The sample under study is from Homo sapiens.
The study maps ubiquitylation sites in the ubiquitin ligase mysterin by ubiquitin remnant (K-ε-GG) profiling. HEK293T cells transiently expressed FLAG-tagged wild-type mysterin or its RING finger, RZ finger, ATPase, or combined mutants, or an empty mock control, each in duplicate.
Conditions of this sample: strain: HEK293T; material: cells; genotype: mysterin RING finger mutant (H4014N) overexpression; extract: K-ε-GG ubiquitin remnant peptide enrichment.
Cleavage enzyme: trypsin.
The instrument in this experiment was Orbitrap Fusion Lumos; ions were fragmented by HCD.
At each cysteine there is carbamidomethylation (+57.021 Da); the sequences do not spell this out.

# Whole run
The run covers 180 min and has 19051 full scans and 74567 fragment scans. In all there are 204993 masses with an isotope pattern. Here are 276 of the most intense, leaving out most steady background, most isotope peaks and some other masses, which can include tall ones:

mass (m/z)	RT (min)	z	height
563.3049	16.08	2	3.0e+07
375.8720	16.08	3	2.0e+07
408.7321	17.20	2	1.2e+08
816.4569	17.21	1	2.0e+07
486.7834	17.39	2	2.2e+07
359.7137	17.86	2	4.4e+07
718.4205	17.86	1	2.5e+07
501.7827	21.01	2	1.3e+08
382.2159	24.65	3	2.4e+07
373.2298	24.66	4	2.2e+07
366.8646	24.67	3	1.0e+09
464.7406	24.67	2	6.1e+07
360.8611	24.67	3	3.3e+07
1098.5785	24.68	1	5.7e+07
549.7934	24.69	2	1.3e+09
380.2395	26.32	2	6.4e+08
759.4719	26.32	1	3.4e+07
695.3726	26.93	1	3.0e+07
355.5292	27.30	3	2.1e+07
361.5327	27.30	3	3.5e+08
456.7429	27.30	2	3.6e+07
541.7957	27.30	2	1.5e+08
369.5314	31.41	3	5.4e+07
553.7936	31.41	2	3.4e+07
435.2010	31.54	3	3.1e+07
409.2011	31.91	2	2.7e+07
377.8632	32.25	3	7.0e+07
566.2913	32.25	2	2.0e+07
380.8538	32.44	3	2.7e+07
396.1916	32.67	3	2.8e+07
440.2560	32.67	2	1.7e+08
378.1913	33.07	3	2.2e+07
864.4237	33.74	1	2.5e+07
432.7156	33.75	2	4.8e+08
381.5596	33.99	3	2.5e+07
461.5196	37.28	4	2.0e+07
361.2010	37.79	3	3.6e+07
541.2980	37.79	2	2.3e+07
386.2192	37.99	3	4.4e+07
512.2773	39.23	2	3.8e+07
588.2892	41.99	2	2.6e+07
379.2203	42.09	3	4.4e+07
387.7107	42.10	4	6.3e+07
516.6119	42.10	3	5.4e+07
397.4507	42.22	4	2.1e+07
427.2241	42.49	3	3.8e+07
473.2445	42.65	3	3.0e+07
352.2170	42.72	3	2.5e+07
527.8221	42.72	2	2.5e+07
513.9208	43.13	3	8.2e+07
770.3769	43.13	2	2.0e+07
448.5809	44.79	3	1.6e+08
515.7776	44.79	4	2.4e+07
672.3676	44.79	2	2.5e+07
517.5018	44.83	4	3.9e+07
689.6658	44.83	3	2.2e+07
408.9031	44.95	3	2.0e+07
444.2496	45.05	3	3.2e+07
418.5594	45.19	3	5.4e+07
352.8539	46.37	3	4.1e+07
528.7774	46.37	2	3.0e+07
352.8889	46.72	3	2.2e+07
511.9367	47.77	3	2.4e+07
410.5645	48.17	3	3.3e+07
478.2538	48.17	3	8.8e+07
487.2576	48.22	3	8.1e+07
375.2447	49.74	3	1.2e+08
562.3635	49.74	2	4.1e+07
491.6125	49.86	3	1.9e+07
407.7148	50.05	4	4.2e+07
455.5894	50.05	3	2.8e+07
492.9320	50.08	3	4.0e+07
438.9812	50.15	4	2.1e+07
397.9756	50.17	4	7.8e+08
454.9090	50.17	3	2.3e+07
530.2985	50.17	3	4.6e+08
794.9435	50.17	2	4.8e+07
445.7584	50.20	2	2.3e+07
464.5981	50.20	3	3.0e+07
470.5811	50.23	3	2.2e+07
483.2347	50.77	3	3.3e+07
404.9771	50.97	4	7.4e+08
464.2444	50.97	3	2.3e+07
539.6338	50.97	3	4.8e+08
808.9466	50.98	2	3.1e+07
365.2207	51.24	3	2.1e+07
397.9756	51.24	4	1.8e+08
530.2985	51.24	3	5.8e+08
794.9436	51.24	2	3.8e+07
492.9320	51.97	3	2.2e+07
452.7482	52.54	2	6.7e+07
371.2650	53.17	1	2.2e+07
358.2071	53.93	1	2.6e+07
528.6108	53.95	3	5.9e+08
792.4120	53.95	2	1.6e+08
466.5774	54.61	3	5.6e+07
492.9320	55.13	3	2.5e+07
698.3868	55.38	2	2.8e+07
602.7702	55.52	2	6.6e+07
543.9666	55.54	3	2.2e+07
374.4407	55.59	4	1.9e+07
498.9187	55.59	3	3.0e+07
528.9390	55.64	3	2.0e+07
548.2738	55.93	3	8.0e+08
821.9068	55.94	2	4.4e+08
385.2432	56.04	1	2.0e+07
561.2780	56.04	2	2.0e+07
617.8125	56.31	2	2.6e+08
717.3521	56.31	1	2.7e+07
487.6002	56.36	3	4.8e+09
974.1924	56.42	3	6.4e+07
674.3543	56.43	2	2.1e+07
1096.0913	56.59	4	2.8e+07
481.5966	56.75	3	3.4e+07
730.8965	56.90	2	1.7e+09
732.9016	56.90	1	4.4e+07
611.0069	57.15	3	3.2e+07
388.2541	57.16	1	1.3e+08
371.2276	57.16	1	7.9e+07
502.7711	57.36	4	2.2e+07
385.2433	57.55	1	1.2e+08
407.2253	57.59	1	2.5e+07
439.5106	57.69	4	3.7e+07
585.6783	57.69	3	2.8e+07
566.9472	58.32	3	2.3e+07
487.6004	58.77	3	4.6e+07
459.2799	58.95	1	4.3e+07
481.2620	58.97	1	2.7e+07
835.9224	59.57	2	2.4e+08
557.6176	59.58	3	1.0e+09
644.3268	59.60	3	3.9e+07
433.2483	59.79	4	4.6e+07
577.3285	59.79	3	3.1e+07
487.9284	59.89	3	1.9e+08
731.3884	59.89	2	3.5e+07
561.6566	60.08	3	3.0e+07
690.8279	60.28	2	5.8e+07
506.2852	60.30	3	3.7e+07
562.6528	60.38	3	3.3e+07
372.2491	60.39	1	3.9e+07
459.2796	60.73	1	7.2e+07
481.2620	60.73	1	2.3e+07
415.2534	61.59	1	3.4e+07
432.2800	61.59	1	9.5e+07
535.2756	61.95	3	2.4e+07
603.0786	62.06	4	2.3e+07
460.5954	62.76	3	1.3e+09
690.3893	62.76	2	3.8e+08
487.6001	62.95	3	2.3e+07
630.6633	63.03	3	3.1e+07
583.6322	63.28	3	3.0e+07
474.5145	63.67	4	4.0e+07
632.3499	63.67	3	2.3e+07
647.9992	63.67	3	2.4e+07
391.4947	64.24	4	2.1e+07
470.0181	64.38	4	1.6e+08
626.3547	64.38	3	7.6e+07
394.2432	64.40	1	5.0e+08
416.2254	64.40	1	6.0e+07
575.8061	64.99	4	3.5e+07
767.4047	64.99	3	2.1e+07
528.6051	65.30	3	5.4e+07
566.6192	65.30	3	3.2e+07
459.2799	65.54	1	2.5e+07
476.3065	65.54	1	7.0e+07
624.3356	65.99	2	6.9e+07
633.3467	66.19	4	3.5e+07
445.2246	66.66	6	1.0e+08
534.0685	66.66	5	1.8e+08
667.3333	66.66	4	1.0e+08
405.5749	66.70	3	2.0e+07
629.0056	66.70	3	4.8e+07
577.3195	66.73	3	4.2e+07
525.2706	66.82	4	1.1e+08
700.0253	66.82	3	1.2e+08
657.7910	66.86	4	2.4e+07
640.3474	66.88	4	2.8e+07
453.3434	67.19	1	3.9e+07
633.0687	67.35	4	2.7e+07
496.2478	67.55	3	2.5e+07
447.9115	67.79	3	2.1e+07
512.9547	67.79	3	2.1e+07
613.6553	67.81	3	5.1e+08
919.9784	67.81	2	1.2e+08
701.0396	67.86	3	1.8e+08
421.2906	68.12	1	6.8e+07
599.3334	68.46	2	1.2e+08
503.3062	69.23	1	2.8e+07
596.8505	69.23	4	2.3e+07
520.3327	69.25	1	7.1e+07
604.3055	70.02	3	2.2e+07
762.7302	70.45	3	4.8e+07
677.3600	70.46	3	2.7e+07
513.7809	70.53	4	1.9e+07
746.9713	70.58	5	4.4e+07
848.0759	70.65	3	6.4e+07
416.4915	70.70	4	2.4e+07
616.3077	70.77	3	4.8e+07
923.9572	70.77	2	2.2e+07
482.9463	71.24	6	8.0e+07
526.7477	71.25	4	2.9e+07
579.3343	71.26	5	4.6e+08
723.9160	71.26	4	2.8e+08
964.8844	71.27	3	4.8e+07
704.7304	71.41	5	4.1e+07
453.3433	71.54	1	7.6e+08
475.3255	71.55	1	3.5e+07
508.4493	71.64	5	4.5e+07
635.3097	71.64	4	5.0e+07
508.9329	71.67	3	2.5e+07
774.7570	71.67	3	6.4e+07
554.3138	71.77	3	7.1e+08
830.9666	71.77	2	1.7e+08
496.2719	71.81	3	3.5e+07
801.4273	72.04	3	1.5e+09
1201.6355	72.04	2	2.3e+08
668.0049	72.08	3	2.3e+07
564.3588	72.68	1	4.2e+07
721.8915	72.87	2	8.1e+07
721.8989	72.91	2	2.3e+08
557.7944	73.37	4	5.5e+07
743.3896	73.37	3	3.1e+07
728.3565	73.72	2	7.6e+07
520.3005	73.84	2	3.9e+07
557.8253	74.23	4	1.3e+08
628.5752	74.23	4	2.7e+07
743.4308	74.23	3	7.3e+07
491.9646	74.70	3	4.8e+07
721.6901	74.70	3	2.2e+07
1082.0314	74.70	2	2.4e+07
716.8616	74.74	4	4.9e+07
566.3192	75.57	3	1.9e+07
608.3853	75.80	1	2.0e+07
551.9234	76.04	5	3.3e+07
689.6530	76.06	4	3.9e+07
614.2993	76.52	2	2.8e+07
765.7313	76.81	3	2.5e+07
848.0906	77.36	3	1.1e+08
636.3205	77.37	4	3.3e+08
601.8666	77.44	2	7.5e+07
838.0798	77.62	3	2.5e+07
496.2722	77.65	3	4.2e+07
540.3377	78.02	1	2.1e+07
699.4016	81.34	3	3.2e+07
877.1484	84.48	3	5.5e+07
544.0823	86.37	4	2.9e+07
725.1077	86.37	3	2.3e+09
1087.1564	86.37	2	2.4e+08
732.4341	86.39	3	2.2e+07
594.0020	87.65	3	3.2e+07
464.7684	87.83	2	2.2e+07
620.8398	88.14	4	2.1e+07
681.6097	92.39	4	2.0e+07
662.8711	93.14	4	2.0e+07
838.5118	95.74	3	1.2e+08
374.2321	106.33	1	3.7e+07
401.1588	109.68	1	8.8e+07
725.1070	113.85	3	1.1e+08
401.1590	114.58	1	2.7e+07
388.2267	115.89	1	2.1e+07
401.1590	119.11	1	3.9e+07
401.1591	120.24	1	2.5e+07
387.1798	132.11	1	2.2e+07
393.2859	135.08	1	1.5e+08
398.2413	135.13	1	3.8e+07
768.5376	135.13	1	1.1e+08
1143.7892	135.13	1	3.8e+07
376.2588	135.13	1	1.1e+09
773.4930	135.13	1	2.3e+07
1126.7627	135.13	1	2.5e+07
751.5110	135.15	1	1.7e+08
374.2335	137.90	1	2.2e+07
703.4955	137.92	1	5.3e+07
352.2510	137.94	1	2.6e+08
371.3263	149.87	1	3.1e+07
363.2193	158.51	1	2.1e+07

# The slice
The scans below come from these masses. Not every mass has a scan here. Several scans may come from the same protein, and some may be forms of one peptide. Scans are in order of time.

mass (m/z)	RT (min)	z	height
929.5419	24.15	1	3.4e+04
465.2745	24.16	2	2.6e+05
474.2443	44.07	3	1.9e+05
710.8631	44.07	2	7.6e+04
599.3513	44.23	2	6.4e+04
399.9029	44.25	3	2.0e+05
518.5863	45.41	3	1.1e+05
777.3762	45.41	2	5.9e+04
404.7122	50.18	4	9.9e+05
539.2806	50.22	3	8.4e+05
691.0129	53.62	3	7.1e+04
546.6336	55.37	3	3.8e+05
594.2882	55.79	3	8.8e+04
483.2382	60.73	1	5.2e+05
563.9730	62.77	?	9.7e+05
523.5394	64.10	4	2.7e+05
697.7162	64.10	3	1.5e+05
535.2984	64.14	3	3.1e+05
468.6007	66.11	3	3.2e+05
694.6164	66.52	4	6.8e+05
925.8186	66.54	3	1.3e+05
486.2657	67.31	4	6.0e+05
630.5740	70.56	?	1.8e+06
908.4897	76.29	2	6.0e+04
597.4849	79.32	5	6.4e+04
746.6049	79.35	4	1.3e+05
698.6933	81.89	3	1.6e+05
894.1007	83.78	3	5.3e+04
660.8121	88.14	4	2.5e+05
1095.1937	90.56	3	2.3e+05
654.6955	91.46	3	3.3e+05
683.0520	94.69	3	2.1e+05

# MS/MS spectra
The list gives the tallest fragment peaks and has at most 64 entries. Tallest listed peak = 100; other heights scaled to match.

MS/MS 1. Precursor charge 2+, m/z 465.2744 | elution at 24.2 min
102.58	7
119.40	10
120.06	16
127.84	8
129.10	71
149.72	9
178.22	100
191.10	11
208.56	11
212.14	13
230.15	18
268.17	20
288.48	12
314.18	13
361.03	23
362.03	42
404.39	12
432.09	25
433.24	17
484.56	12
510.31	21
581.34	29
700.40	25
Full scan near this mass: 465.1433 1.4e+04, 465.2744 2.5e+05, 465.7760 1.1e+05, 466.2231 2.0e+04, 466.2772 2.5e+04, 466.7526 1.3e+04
Top candidate: KTPAVK(+114.04)AT - 99%
Source protein: ATP synthase F(0) complex subunit k, mitochondrial (ATP5MK, Q96IX5)
Annotated peaks: 120.06 (y1), 191.10 (y2), 433.24 (y3), 700.40 (y6), 230.15 (b2), 212.14 (b2-H2O)

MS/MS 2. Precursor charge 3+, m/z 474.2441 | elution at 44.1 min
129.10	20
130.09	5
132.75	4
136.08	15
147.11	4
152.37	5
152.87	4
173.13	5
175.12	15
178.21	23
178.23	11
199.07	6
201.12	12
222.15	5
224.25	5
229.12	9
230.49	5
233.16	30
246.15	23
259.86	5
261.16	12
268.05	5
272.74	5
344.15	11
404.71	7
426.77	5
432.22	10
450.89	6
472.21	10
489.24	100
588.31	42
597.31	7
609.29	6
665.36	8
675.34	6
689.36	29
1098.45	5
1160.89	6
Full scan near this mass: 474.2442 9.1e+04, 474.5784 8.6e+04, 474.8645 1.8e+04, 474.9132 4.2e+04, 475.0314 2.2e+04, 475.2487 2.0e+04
Top candidate: IFNDK(+114.04)TVGGEAR - 99%
Source protein: Methionine synthase (MTR, Q99707)
Annotated peaks: 175.12 (y1), 246.15 (y2), 432.22 (y4), 489.24 (y5), 588.31 (y6), 689.36 (y7), 261.16 (b2), 472.21 (b4-H2O), 233.16 (a2), 173.13 (internal TV-CO), 201.12 (internal TV)

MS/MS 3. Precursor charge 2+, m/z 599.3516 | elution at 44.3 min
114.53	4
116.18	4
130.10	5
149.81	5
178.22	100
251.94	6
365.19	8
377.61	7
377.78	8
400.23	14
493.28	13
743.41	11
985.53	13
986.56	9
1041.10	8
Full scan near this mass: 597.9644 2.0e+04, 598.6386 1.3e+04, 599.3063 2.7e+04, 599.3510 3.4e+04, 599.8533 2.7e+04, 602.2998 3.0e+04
Top candidate: VIK(+114.04)ETLPGAR - 90%
Source protein: Methionine synthase (MTR, Q99707)
Annotated peaks: 400.23 (y4), 743.41 (y7), 985.53 (y8), 493.28 (y8++)

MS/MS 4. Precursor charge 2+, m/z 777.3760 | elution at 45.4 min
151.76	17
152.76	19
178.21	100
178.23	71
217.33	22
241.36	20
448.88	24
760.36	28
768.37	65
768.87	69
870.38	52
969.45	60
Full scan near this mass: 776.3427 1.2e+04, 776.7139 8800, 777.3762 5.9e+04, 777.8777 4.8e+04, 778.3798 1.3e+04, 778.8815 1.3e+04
Top candidate: QDVK(+114.04)VFSEDGTSK - 60%; or none of these - 40%
Source protein: Growth factor receptor-bound protein 10 (GRB10, Q13322), if the peptide is right
Annotated peaks: 870.38 (y8), 969.45 (y9), 768.37 (precursor-H2O++), 768.87 (precursor-NH3++)

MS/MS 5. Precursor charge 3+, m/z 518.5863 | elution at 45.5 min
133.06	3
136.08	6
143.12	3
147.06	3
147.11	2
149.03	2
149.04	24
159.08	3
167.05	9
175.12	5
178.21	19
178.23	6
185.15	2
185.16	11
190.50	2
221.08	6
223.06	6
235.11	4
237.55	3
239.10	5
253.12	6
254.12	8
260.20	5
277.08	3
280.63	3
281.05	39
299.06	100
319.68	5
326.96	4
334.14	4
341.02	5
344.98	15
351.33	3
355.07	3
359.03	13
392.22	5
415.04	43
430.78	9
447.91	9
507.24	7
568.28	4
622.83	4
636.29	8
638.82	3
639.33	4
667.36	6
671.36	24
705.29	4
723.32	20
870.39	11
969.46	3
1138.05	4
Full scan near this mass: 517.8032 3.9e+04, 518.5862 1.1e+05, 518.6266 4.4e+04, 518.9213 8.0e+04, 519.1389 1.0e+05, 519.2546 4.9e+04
Top candidate: QDVK(+114.04)VFSEDGTSK - 90%
Source protein: Growth factor receptor-bound protein 10 (GRB10, Q13322)
Annotated peaks: 147.11 (y1), 392.22 (y4), 507.24 (y5), 254.12 (y5++), 636.29 (y6), 723.32 (y7), 870.39 (y8), 969.46 (y9), 705.29 (y7-H2O), 568.28 (b4-NH3)

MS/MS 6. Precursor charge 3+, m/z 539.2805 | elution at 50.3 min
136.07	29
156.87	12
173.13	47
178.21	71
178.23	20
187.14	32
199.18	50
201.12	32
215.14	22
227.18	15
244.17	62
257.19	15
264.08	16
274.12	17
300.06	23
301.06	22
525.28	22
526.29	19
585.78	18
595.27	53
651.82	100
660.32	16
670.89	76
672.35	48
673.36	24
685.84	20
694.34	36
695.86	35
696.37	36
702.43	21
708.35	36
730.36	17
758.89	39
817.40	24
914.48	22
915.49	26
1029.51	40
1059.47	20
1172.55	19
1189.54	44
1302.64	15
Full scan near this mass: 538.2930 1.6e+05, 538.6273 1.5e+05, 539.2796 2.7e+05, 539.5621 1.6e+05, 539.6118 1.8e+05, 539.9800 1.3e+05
Top candidate: VTILCDK(+114.04)FSGHPK - 99%
Source protein: Polyadenylate-binding protein 2 (PABPN1, Q86U42) (or a close relative)
Annotated peaks: 244.17 (y2), 525.28 (y5), 672.35 (y6), 914.48 (y7), 1029.51 (y8), 1189.54 (y9), 595.27 (y9++), 1302.64 (y10), 651.82 (y10++), 708.35 (y11++), 758.89 (y12++), 201.12 (b2), 173.13 (a2), 187.14 (internal TI-CO), 199.18 (internal IL-CO), 215.14 (internal TI), 227.18 (internal IL), 274.12 (internal LC)

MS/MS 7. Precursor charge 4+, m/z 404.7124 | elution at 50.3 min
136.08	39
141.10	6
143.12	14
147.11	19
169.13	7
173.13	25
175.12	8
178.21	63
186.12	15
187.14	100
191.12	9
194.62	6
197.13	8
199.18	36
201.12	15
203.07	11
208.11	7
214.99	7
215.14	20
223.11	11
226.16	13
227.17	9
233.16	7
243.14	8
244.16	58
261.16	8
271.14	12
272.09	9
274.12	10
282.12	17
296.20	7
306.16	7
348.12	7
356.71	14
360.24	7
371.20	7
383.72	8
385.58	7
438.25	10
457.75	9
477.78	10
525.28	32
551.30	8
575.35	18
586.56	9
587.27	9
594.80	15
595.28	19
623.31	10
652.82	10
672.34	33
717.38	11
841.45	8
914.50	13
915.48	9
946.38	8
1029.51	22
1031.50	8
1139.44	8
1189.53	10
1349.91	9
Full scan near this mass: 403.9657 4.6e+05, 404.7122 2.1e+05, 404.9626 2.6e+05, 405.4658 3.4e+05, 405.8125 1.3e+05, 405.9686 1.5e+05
Same neutral mass as scan 6, in a different charge state and at about the same time. The peaks in common include that scan's b2, y2, y5, y6, y7, y8, y9 and y9++.
Top candidate: VTILCDK(+114.04)FSGHPK - 99%
Source protein: Polyadenylate-binding protein 2 (PABPN1, Q86U42) (or a close relative)
Annotated peaks: 147.11 (y1), 244.16 (y2), 191.12 (y3++), 438.25 (y4), 525.28 (y5), 672.34 (y6), 914.50 (y7), 457.75 (y7++), 1029.51 (y8), 1189.53 (y9), 595.28 (y9++), 201.12 (b2), 226.16 (y2-H2O), 296.20 (b3-H2O), 173.13 (a2), 282.12 (internal SGH)

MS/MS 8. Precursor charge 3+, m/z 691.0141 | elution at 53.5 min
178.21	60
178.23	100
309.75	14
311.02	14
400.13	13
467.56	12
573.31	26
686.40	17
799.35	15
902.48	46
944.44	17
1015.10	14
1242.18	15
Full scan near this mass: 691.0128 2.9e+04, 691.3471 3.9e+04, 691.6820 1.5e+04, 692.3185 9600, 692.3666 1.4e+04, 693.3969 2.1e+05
Top candidate: ERPDAETQK(+114.04)SELGPLMR - 90%
Source protein: Ubiquitin carboxyl-terminal hydrolase 4 (USP4, Q13107)
Annotated peaks: 573.31 (y5), 686.40 (y6), 902.48 (y8), 799.35 (b7)

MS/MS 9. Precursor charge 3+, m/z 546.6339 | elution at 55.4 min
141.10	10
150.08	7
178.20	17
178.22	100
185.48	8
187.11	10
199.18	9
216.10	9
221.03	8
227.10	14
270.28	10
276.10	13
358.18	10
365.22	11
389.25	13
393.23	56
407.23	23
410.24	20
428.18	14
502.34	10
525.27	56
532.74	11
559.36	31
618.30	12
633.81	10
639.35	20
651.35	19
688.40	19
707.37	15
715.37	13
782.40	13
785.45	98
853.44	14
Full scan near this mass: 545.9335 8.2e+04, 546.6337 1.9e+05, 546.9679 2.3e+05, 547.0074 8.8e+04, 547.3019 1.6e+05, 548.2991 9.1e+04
Top candidate: PALQDLSQPEGLK(+114.04)K - 55%; or PALQDLSQPEGLKK(+114.04) - 40%
Source protein: Methionine synthase (MTR, Q99707)
Annotated peaks for the first candidate: 389.25 (y2), 502.34 (y3), 559.36 (y4), 688.40 (y5), 785.45 (y6), 393.23 (y6++), 410.24 (b4), 525.27 (b5), 853.44 (b8), 707.37 (b7-H2O), 141.10 (a2), 216.10 (internal SQ), 227.10 (internal PE), 639.35 (internal PEGLK(+114.04))

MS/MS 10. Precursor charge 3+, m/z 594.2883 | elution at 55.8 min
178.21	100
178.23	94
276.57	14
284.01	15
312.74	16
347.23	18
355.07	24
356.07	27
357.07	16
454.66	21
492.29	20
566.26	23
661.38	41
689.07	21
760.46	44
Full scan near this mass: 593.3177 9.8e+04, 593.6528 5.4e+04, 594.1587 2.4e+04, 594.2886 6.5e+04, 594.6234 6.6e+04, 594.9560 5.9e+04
Top candidate: CCQGK(+114.04)CIVNSISLK - 90%
Source protein: Methionine synthase (MTR, Q99707)
Annotated peaks: 347.23 (y3), 661.38 (y6), 760.46 (y7), 454.66 (b6++)

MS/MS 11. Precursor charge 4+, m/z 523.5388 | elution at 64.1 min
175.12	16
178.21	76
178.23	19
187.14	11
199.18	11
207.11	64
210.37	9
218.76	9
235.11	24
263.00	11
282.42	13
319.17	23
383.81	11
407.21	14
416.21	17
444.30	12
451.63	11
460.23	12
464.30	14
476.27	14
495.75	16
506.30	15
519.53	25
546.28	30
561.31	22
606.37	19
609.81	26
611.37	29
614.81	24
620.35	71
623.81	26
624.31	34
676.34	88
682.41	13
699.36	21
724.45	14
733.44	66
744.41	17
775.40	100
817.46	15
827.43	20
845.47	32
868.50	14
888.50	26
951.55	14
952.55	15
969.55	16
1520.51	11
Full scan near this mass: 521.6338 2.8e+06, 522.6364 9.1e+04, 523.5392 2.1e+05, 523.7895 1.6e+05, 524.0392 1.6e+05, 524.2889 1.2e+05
Top candidate: YAPRPIFISGTIVDK(+114.04)SGR - 90%
Source protein: Methionine synthase (MTR, Q99707)
Annotated peaks: 175.12 (y1), 319.17 (y3), 561.31 (y4), 676.34 (y5), 775.40 (y6), 888.50 (y7), 235.11 (b2), 845.47 (b7), 207.11 (a2), 464.30 (internal PRPI), 611.37 (internal PRPIF), 724.45 (internal PRPIFI)

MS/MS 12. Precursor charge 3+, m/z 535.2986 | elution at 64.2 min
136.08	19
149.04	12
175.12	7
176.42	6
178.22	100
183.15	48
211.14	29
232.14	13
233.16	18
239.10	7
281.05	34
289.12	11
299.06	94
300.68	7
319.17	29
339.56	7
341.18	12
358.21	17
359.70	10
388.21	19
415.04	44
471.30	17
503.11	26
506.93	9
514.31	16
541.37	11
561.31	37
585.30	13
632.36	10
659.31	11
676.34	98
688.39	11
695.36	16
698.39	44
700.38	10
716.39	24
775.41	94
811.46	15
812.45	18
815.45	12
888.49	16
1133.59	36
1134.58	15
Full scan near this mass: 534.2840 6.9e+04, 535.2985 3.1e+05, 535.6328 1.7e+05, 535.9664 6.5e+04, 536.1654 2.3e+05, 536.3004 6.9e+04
Relative to scan 11, this peptide measures about 487.25 Da lighter. Recurring here: that scan's y1, y3, y4, y5, y6 and y7. Moved by the same mass: scan 11's b7 to 358.21 (b3 here).
Top candidate: PIFISGTIVDK(+114.04)SGR - 99%
Source protein: Methionine synthase (MTR, Q99707)
Annotated peaks: 175.12 (y1), 232.14 (y2), 319.17 (y3), 561.31 (y4), 676.34 (y5), 775.41 (y6), 388.21 (y6++), 888.49 (y7), 1133.59 (y10), 211.14 (b2), 358.21 (b3), 471.30 (b4), 716.39 (b7), 659.31 (y5-NH3), 698.39 (b7-H2O), 811.46 (b8-H2O), 183.15 (a2)

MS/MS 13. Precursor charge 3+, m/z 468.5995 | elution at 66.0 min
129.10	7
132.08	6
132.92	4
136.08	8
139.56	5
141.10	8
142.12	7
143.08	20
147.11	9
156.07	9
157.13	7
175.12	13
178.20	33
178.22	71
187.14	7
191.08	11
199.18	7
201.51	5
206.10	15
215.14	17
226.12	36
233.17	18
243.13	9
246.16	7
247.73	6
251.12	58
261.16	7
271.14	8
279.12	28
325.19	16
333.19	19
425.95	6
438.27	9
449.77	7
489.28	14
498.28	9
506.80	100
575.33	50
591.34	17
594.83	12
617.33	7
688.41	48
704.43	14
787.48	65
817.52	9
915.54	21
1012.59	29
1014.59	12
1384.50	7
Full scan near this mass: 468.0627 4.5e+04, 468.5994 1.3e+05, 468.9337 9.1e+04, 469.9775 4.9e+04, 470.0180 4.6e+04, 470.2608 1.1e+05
Top candidate: MFLPQVIK(+114.04)SAR - 99%
Source protein: Methionine synthase (MTR, Q99707)
Annotated peaks: 175.12 (y1), 246.16 (y2), 333.19 (y3), 575.33 (y4), 688.41 (y5), 787.48 (y6), 915.54 (y7), 1012.59 (y8), 506.80 (y8++), 279.12 (b2), 498.28 (y8-NH3++), 251.12 (a2), 226.12 (internal PQ), 325.19 (internal PQV), 438.27 (internal LPQV)

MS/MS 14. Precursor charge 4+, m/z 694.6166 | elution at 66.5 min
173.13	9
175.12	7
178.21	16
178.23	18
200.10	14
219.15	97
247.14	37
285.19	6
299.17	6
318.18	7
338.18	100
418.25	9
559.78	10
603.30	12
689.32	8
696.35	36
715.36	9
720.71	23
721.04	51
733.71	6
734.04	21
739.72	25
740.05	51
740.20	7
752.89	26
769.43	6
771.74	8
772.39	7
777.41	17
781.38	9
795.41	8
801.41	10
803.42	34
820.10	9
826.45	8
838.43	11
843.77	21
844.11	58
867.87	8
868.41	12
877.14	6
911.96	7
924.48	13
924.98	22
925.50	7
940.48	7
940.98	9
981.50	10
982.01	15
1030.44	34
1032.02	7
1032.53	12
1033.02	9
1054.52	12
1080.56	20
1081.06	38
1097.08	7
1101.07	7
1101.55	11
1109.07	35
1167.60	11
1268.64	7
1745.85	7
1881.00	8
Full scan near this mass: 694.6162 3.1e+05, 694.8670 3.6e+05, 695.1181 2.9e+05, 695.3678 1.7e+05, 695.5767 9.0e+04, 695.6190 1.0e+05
Top candidate: FVAGALGPTNK(+114.04)TLSVSPSVERPDYR - 99%
Source protein: Methionine synthase (MTR, Q99707)
Annotated peaks: 175.12 (y1), 338.18 (y2), 559.78 (y9++), 603.30 (y10++), 696.35 (y12++), 752.89 (y13++), 803.42 (y14++), 924.48 (y15++), 981.50 (y16++), 1032.02 (y17++), 1080.56 (y18++), 720.71 (y18+++), 1109.07 (y19++), 739.72 (y19+++), 777.41 (y20+++), 820.10 (y22+++), 843.77 (y23+++), 247.14 (b2), 318.18 (b3), 689.32 (y5-NH3), 1101.55 (y9-NH3), 219.15 (a2), 200.10 (internal AGA), 299.17 (internal VAGA), 721.04 (y18+++ isotope), 740.05 (y19+++ isotope), 844.11 (y23+++ isotope), 924.98 (y15++ isotope), 982.01 (y16++ isotope), 1032.53 (y17++ isotope), 1081.06 (y18++ isotope)

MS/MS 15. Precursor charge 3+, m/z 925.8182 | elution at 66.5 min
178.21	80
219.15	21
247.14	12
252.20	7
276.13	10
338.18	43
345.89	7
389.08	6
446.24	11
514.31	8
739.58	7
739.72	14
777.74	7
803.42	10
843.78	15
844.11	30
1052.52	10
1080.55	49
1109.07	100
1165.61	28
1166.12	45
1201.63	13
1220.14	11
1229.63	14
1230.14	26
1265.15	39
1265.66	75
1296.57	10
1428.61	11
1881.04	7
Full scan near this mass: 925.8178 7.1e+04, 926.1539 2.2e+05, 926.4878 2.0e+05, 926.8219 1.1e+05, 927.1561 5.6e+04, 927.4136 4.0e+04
The same neutral mass as scan 14, at another charge and at about the same time. Shared peaks include that scan's b2, y2, y14++, y18++, y19++ and y23+++.
Top candidate: FVAGALGPTNK(+114.04)TLSVSPSVERPDYR - 90%
Source protein: Methionine synthase (MTR, Q99707)
Annotated peaks: 338.18 (y2), 803.42 (y14++), 1080.55 (y18++), 1109.07 (y19++), 1165.61 (y20++), 1229.63 (y22++), 1265.15 (y23++), 843.78 (y23+++), 247.14 (b2), 446.24 (b5), 219.15 (a2), 844.11 (y23+++ isotope), 1166.12 (y20++ isotope), 1230.14 (y22++ isotope), 1265.66 (y23++ isotope)

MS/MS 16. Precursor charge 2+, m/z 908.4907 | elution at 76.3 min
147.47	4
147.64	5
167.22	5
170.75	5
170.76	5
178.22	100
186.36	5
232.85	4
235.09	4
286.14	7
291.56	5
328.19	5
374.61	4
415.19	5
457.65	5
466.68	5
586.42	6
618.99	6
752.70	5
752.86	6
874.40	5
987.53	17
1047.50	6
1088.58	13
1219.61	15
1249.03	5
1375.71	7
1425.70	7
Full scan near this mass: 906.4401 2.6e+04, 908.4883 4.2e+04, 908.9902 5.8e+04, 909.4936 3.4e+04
Top candidate: VIDLGVMTPCDK(+114.04)ILK - 75%; or VIDLGVMTPCDKILK(+114.04) - 15%
Source protein: Methionine synthase (MTR, Q99707)
Annotated peaks for the first candidate: 987.53 (y7), 1088.58 (y8), 1219.61 (y9), 1375.71 (y11), 328.19 (b3), 1425.70 (b12-H2O), 286.14 (internal DLG)

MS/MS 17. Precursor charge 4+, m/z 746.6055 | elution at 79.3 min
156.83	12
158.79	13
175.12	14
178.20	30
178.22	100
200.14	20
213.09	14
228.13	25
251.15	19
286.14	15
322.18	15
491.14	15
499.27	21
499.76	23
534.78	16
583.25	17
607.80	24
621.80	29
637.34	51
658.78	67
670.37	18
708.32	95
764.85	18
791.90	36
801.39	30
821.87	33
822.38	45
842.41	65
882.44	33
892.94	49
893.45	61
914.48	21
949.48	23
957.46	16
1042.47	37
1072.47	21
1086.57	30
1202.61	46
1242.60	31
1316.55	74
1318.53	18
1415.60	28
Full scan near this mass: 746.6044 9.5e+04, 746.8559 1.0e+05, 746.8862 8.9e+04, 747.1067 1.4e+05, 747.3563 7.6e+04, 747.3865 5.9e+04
Top candidate: HLK(+114.04)DFAMDGLVNIVGGCCGSTPDHIR - 90%
Source protein: Methionine synthase (MTR, Q99707)
Annotated peaks: 175.12 (y1), 637.34 (y5), 882.44 (y8), 1042.47 (y9), 1316.55 (y12), 658.78 (y12++), 1415.60 (y13), 708.32 (y13++), 764.85 (y14++), 821.87 (y15++), 251.15 (b2), 957.46 (b7), 1072.47 (b8), 1242.60 (b10), 621.80 (b10++), 200.14 (internal NI-CO), 213.09 (internal PD), 228.13 (internal NI), 286.14 (internal DGL)

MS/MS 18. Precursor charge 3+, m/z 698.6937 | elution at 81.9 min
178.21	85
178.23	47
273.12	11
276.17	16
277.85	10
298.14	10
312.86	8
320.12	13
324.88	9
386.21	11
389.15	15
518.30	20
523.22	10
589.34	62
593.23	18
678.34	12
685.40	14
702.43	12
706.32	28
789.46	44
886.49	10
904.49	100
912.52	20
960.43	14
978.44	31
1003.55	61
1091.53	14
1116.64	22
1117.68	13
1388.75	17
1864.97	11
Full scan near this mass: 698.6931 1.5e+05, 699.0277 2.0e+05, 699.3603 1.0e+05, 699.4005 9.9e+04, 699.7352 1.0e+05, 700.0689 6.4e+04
Top candidate: LCDFGISGQLVDSIAK(+114.04)TR - 99%
Source protein: Dual specificity mitogen-activated protein kinase kinase 4 (MAP2K4, P45985)
Annotated peaks: 276.17 (y2), 518.30 (y3), 589.34 (y4), 702.43 (y5), 789.46 (y6), 904.49 (y7), 1003.55 (y8), 1116.64 (y9), 1388.75 (y12), 389.15 (b3), 706.32 (b6), 978.44 (b9), 685.40 (y5-NH3), 960.43 (b9-H2O), 273.12 (internal SGQ), 320.12 (internal DFG)

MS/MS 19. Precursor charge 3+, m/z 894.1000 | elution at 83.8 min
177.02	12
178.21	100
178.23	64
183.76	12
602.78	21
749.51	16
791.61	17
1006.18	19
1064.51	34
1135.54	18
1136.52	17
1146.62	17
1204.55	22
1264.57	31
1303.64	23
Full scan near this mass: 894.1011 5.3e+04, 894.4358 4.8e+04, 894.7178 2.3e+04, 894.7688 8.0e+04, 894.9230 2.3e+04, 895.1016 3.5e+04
Top candidate: VPLCIDSSNFAVIEAGLK(+114.04)CCQGK - 55%; or none of these - 45%
Source protein: Methionine synthase (MTR, Q99707), if the peptide is right
Annotated peaks: 1064.51 (y8), 1135.54 (y9), 1264.57 (y10), 1204.55 (b11), 1303.64 (b12)

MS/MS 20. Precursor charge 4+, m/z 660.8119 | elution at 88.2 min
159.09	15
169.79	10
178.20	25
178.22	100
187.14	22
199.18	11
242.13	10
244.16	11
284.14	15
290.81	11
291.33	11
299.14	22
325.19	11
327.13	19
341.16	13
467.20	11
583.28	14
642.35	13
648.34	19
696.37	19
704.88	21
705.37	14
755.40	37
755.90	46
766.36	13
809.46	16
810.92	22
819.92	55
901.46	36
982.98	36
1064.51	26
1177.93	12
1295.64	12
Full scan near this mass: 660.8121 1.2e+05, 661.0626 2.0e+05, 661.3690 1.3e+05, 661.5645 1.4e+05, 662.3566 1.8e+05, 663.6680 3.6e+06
Top candidate: GDGPWYYYETIDK(+114.04)ELIDHSPK - 99%
Source protein: NADH dehydrogenase [ubiquinone] 1 beta subcomplex subunit 5, mitochondrial (NDUFB5, O43674)
Annotated peaks: 244.16 (y2), 583.28 (y5), 696.37 (y6), 809.46 (y7), 1295.64 (y10), 648.34 (y10++), 704.88 (y11++), 755.40 (y12++), 819.92 (y13++), 901.46 (y14++), 982.98 (y15++), 1064.51 (y16++), 327.13 (b4), 810.92 (y13-H2O++), 284.14 (internal PW), 341.16 (internal GPW), 159.09 (immonium W), 755.90 (y12++ isotope)

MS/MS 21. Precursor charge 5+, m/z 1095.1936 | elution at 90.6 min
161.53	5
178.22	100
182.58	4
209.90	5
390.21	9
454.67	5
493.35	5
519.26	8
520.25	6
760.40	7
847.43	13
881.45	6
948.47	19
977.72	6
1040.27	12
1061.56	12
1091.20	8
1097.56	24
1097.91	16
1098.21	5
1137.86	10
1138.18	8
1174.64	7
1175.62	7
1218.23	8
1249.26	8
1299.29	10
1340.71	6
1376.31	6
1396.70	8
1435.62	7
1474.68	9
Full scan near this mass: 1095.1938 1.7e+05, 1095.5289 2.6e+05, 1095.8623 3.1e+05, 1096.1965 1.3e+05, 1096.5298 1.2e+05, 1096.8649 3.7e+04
Top candidate: unassigned

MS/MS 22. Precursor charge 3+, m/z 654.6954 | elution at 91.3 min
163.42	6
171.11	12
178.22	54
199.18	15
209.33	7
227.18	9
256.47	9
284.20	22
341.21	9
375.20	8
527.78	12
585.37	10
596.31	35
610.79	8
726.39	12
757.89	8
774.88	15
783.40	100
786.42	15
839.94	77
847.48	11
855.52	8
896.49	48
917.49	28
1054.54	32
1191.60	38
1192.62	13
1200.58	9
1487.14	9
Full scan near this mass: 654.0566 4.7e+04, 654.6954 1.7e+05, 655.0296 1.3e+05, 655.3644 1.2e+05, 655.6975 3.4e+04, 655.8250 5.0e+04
Top candidate: GILGSFPTAMNLSLEGKVK - 60%; or none of these - 40%
Source protein: Isoform 2 of T-complex protein 11 homolog (TCP11, Q8WWU5-2), if the peptide is right
Annotated peaks: 839.94 (y16++), 896.49 (y17++), 171.11 (b2), 284.20 (b3), 341.21 (b4), 855.52 (y8-H2O)

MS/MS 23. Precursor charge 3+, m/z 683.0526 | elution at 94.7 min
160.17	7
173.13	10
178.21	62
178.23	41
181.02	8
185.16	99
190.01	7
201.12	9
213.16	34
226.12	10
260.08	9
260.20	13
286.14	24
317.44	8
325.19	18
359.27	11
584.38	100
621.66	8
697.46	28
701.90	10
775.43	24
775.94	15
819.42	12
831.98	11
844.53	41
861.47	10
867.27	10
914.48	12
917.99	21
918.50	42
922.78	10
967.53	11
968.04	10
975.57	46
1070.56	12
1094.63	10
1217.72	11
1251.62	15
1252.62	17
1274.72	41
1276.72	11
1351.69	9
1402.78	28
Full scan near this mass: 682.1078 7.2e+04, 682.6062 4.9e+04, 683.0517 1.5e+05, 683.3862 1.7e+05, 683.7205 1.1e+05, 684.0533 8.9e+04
Top candidate: IVGDLFGAGK(+114.04)MFLPQVIK - 99%
Source protein: Methionine synthase (MTR, Q99707)
Annotated peaks: 260.20 (y2), 359.27 (y3), 584.38 (y5), 697.46 (y6), 844.53 (y7), 975.57 (y8), 1217.72 (y9), 1274.72 (y10), 1402.78 (y12), 701.90 (y12++), 775.43 (y13++), 831.98 (y14++), 917.99 (y16++), 967.53 (y17++), 213.16 (b2), 185.16 (a2), 226.12 (internal PQ), 286.14 (internal GDL), 325.19 (internal PQV)

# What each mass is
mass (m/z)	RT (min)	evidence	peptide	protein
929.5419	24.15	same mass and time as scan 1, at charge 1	KTPAVK(+114.04)AT	ATP5MK
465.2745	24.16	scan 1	KTPAVK(+114.04)AT	ATP5MK
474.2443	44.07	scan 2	IFNDK(+114.04)TVGGEAR	MTR
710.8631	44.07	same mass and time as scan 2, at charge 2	IFNDK(+114.04)TVGGEAR	MTR
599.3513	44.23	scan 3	VIK(+114.04)ETLPGAR	MTR
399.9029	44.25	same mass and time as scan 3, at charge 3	VIK(+114.04)ETLPGAR	MTR
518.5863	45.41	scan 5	QDVK(+114.04)VFSEDGTSK	GRB10
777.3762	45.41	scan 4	QDVK(+114.04)VFSEDGTSK (uncertain)	GRB10, if the peptide is right
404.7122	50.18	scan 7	VTILCDK(+114.04)FSGHPK	PABPN1 (or a close relative)
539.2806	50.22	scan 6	VTILCDK(+114.04)FSGHPK	PABPN1 (or a close relative)
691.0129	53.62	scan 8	ERPDAETQK(+114.04)SELGPLMR	USP4
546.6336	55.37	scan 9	PALQDLSQPEGLK(+114.04)K (site uncertain)	MTR
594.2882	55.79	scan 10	CCQGK(+114.04)CIVNSISLK	MTR
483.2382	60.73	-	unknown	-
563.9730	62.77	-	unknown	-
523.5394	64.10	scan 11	YAPRPIFISGTIVDK(+114.04)SGR	MTR
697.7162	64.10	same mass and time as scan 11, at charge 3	YAPRPIFISGTIVDK(+114.04)SGR	MTR
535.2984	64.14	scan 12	PIFISGTIVDK(+114.04)SGR	MTR
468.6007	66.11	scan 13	MFLPQVIK(+114.04)SAR	MTR
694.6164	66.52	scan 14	FVAGALGPTNK(+114.04)TLSVSPSVERPDYR	MTR
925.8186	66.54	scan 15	FVAGALGPTNK(+114.04)TLSVSPSVERPDYR	MTR
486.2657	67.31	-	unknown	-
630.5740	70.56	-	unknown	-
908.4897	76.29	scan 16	VIDLGVMTPCDK(+114.04)ILK (site uncertain)	MTR
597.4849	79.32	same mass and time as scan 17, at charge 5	HLK(+114.04)DFAMDGLVNIVGGCCGSTPDHIR	MTR
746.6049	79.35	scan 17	HLK(+114.04)DFAMDGLVNIVGGCCGSTPDHIR	MTR
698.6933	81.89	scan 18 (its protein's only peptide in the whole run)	LCDFGISGQLVDSIAK(+114.04)TR	MAP2K4 (rests on one peptide)
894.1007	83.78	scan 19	VPLCIDSSNFAVIEAGLK(+114.04)CCQGK (uncertain)	MTR, if the peptide is right
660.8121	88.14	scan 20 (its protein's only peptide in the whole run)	GDGPWYYYETIDK(+114.04)ELIDHSPK	NDUFB5 (rests on one peptide)
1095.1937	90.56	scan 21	unknown	-
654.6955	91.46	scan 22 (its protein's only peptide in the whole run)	GILGSFPTAMNLSLEGKVK (uncertain)	TCP11, if the peptide is right (rests on one peptide)
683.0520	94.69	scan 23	IVGDLFGAGK(+114.04)MFLPQVIK	MTR

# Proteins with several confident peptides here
- Scans 2, 3, 9, 10, 11, 12, 13, 14, 15, 16, 17 and 23: 11 peptides of Methionine synthase (MTR, Q99707). These scans cover residues 3-16, 141-165, 217-234, 307-332, 462-475, 563-572, 718-738, 803-817 and 996-1007 of its 1265 residues. Scan 19 may belong here too.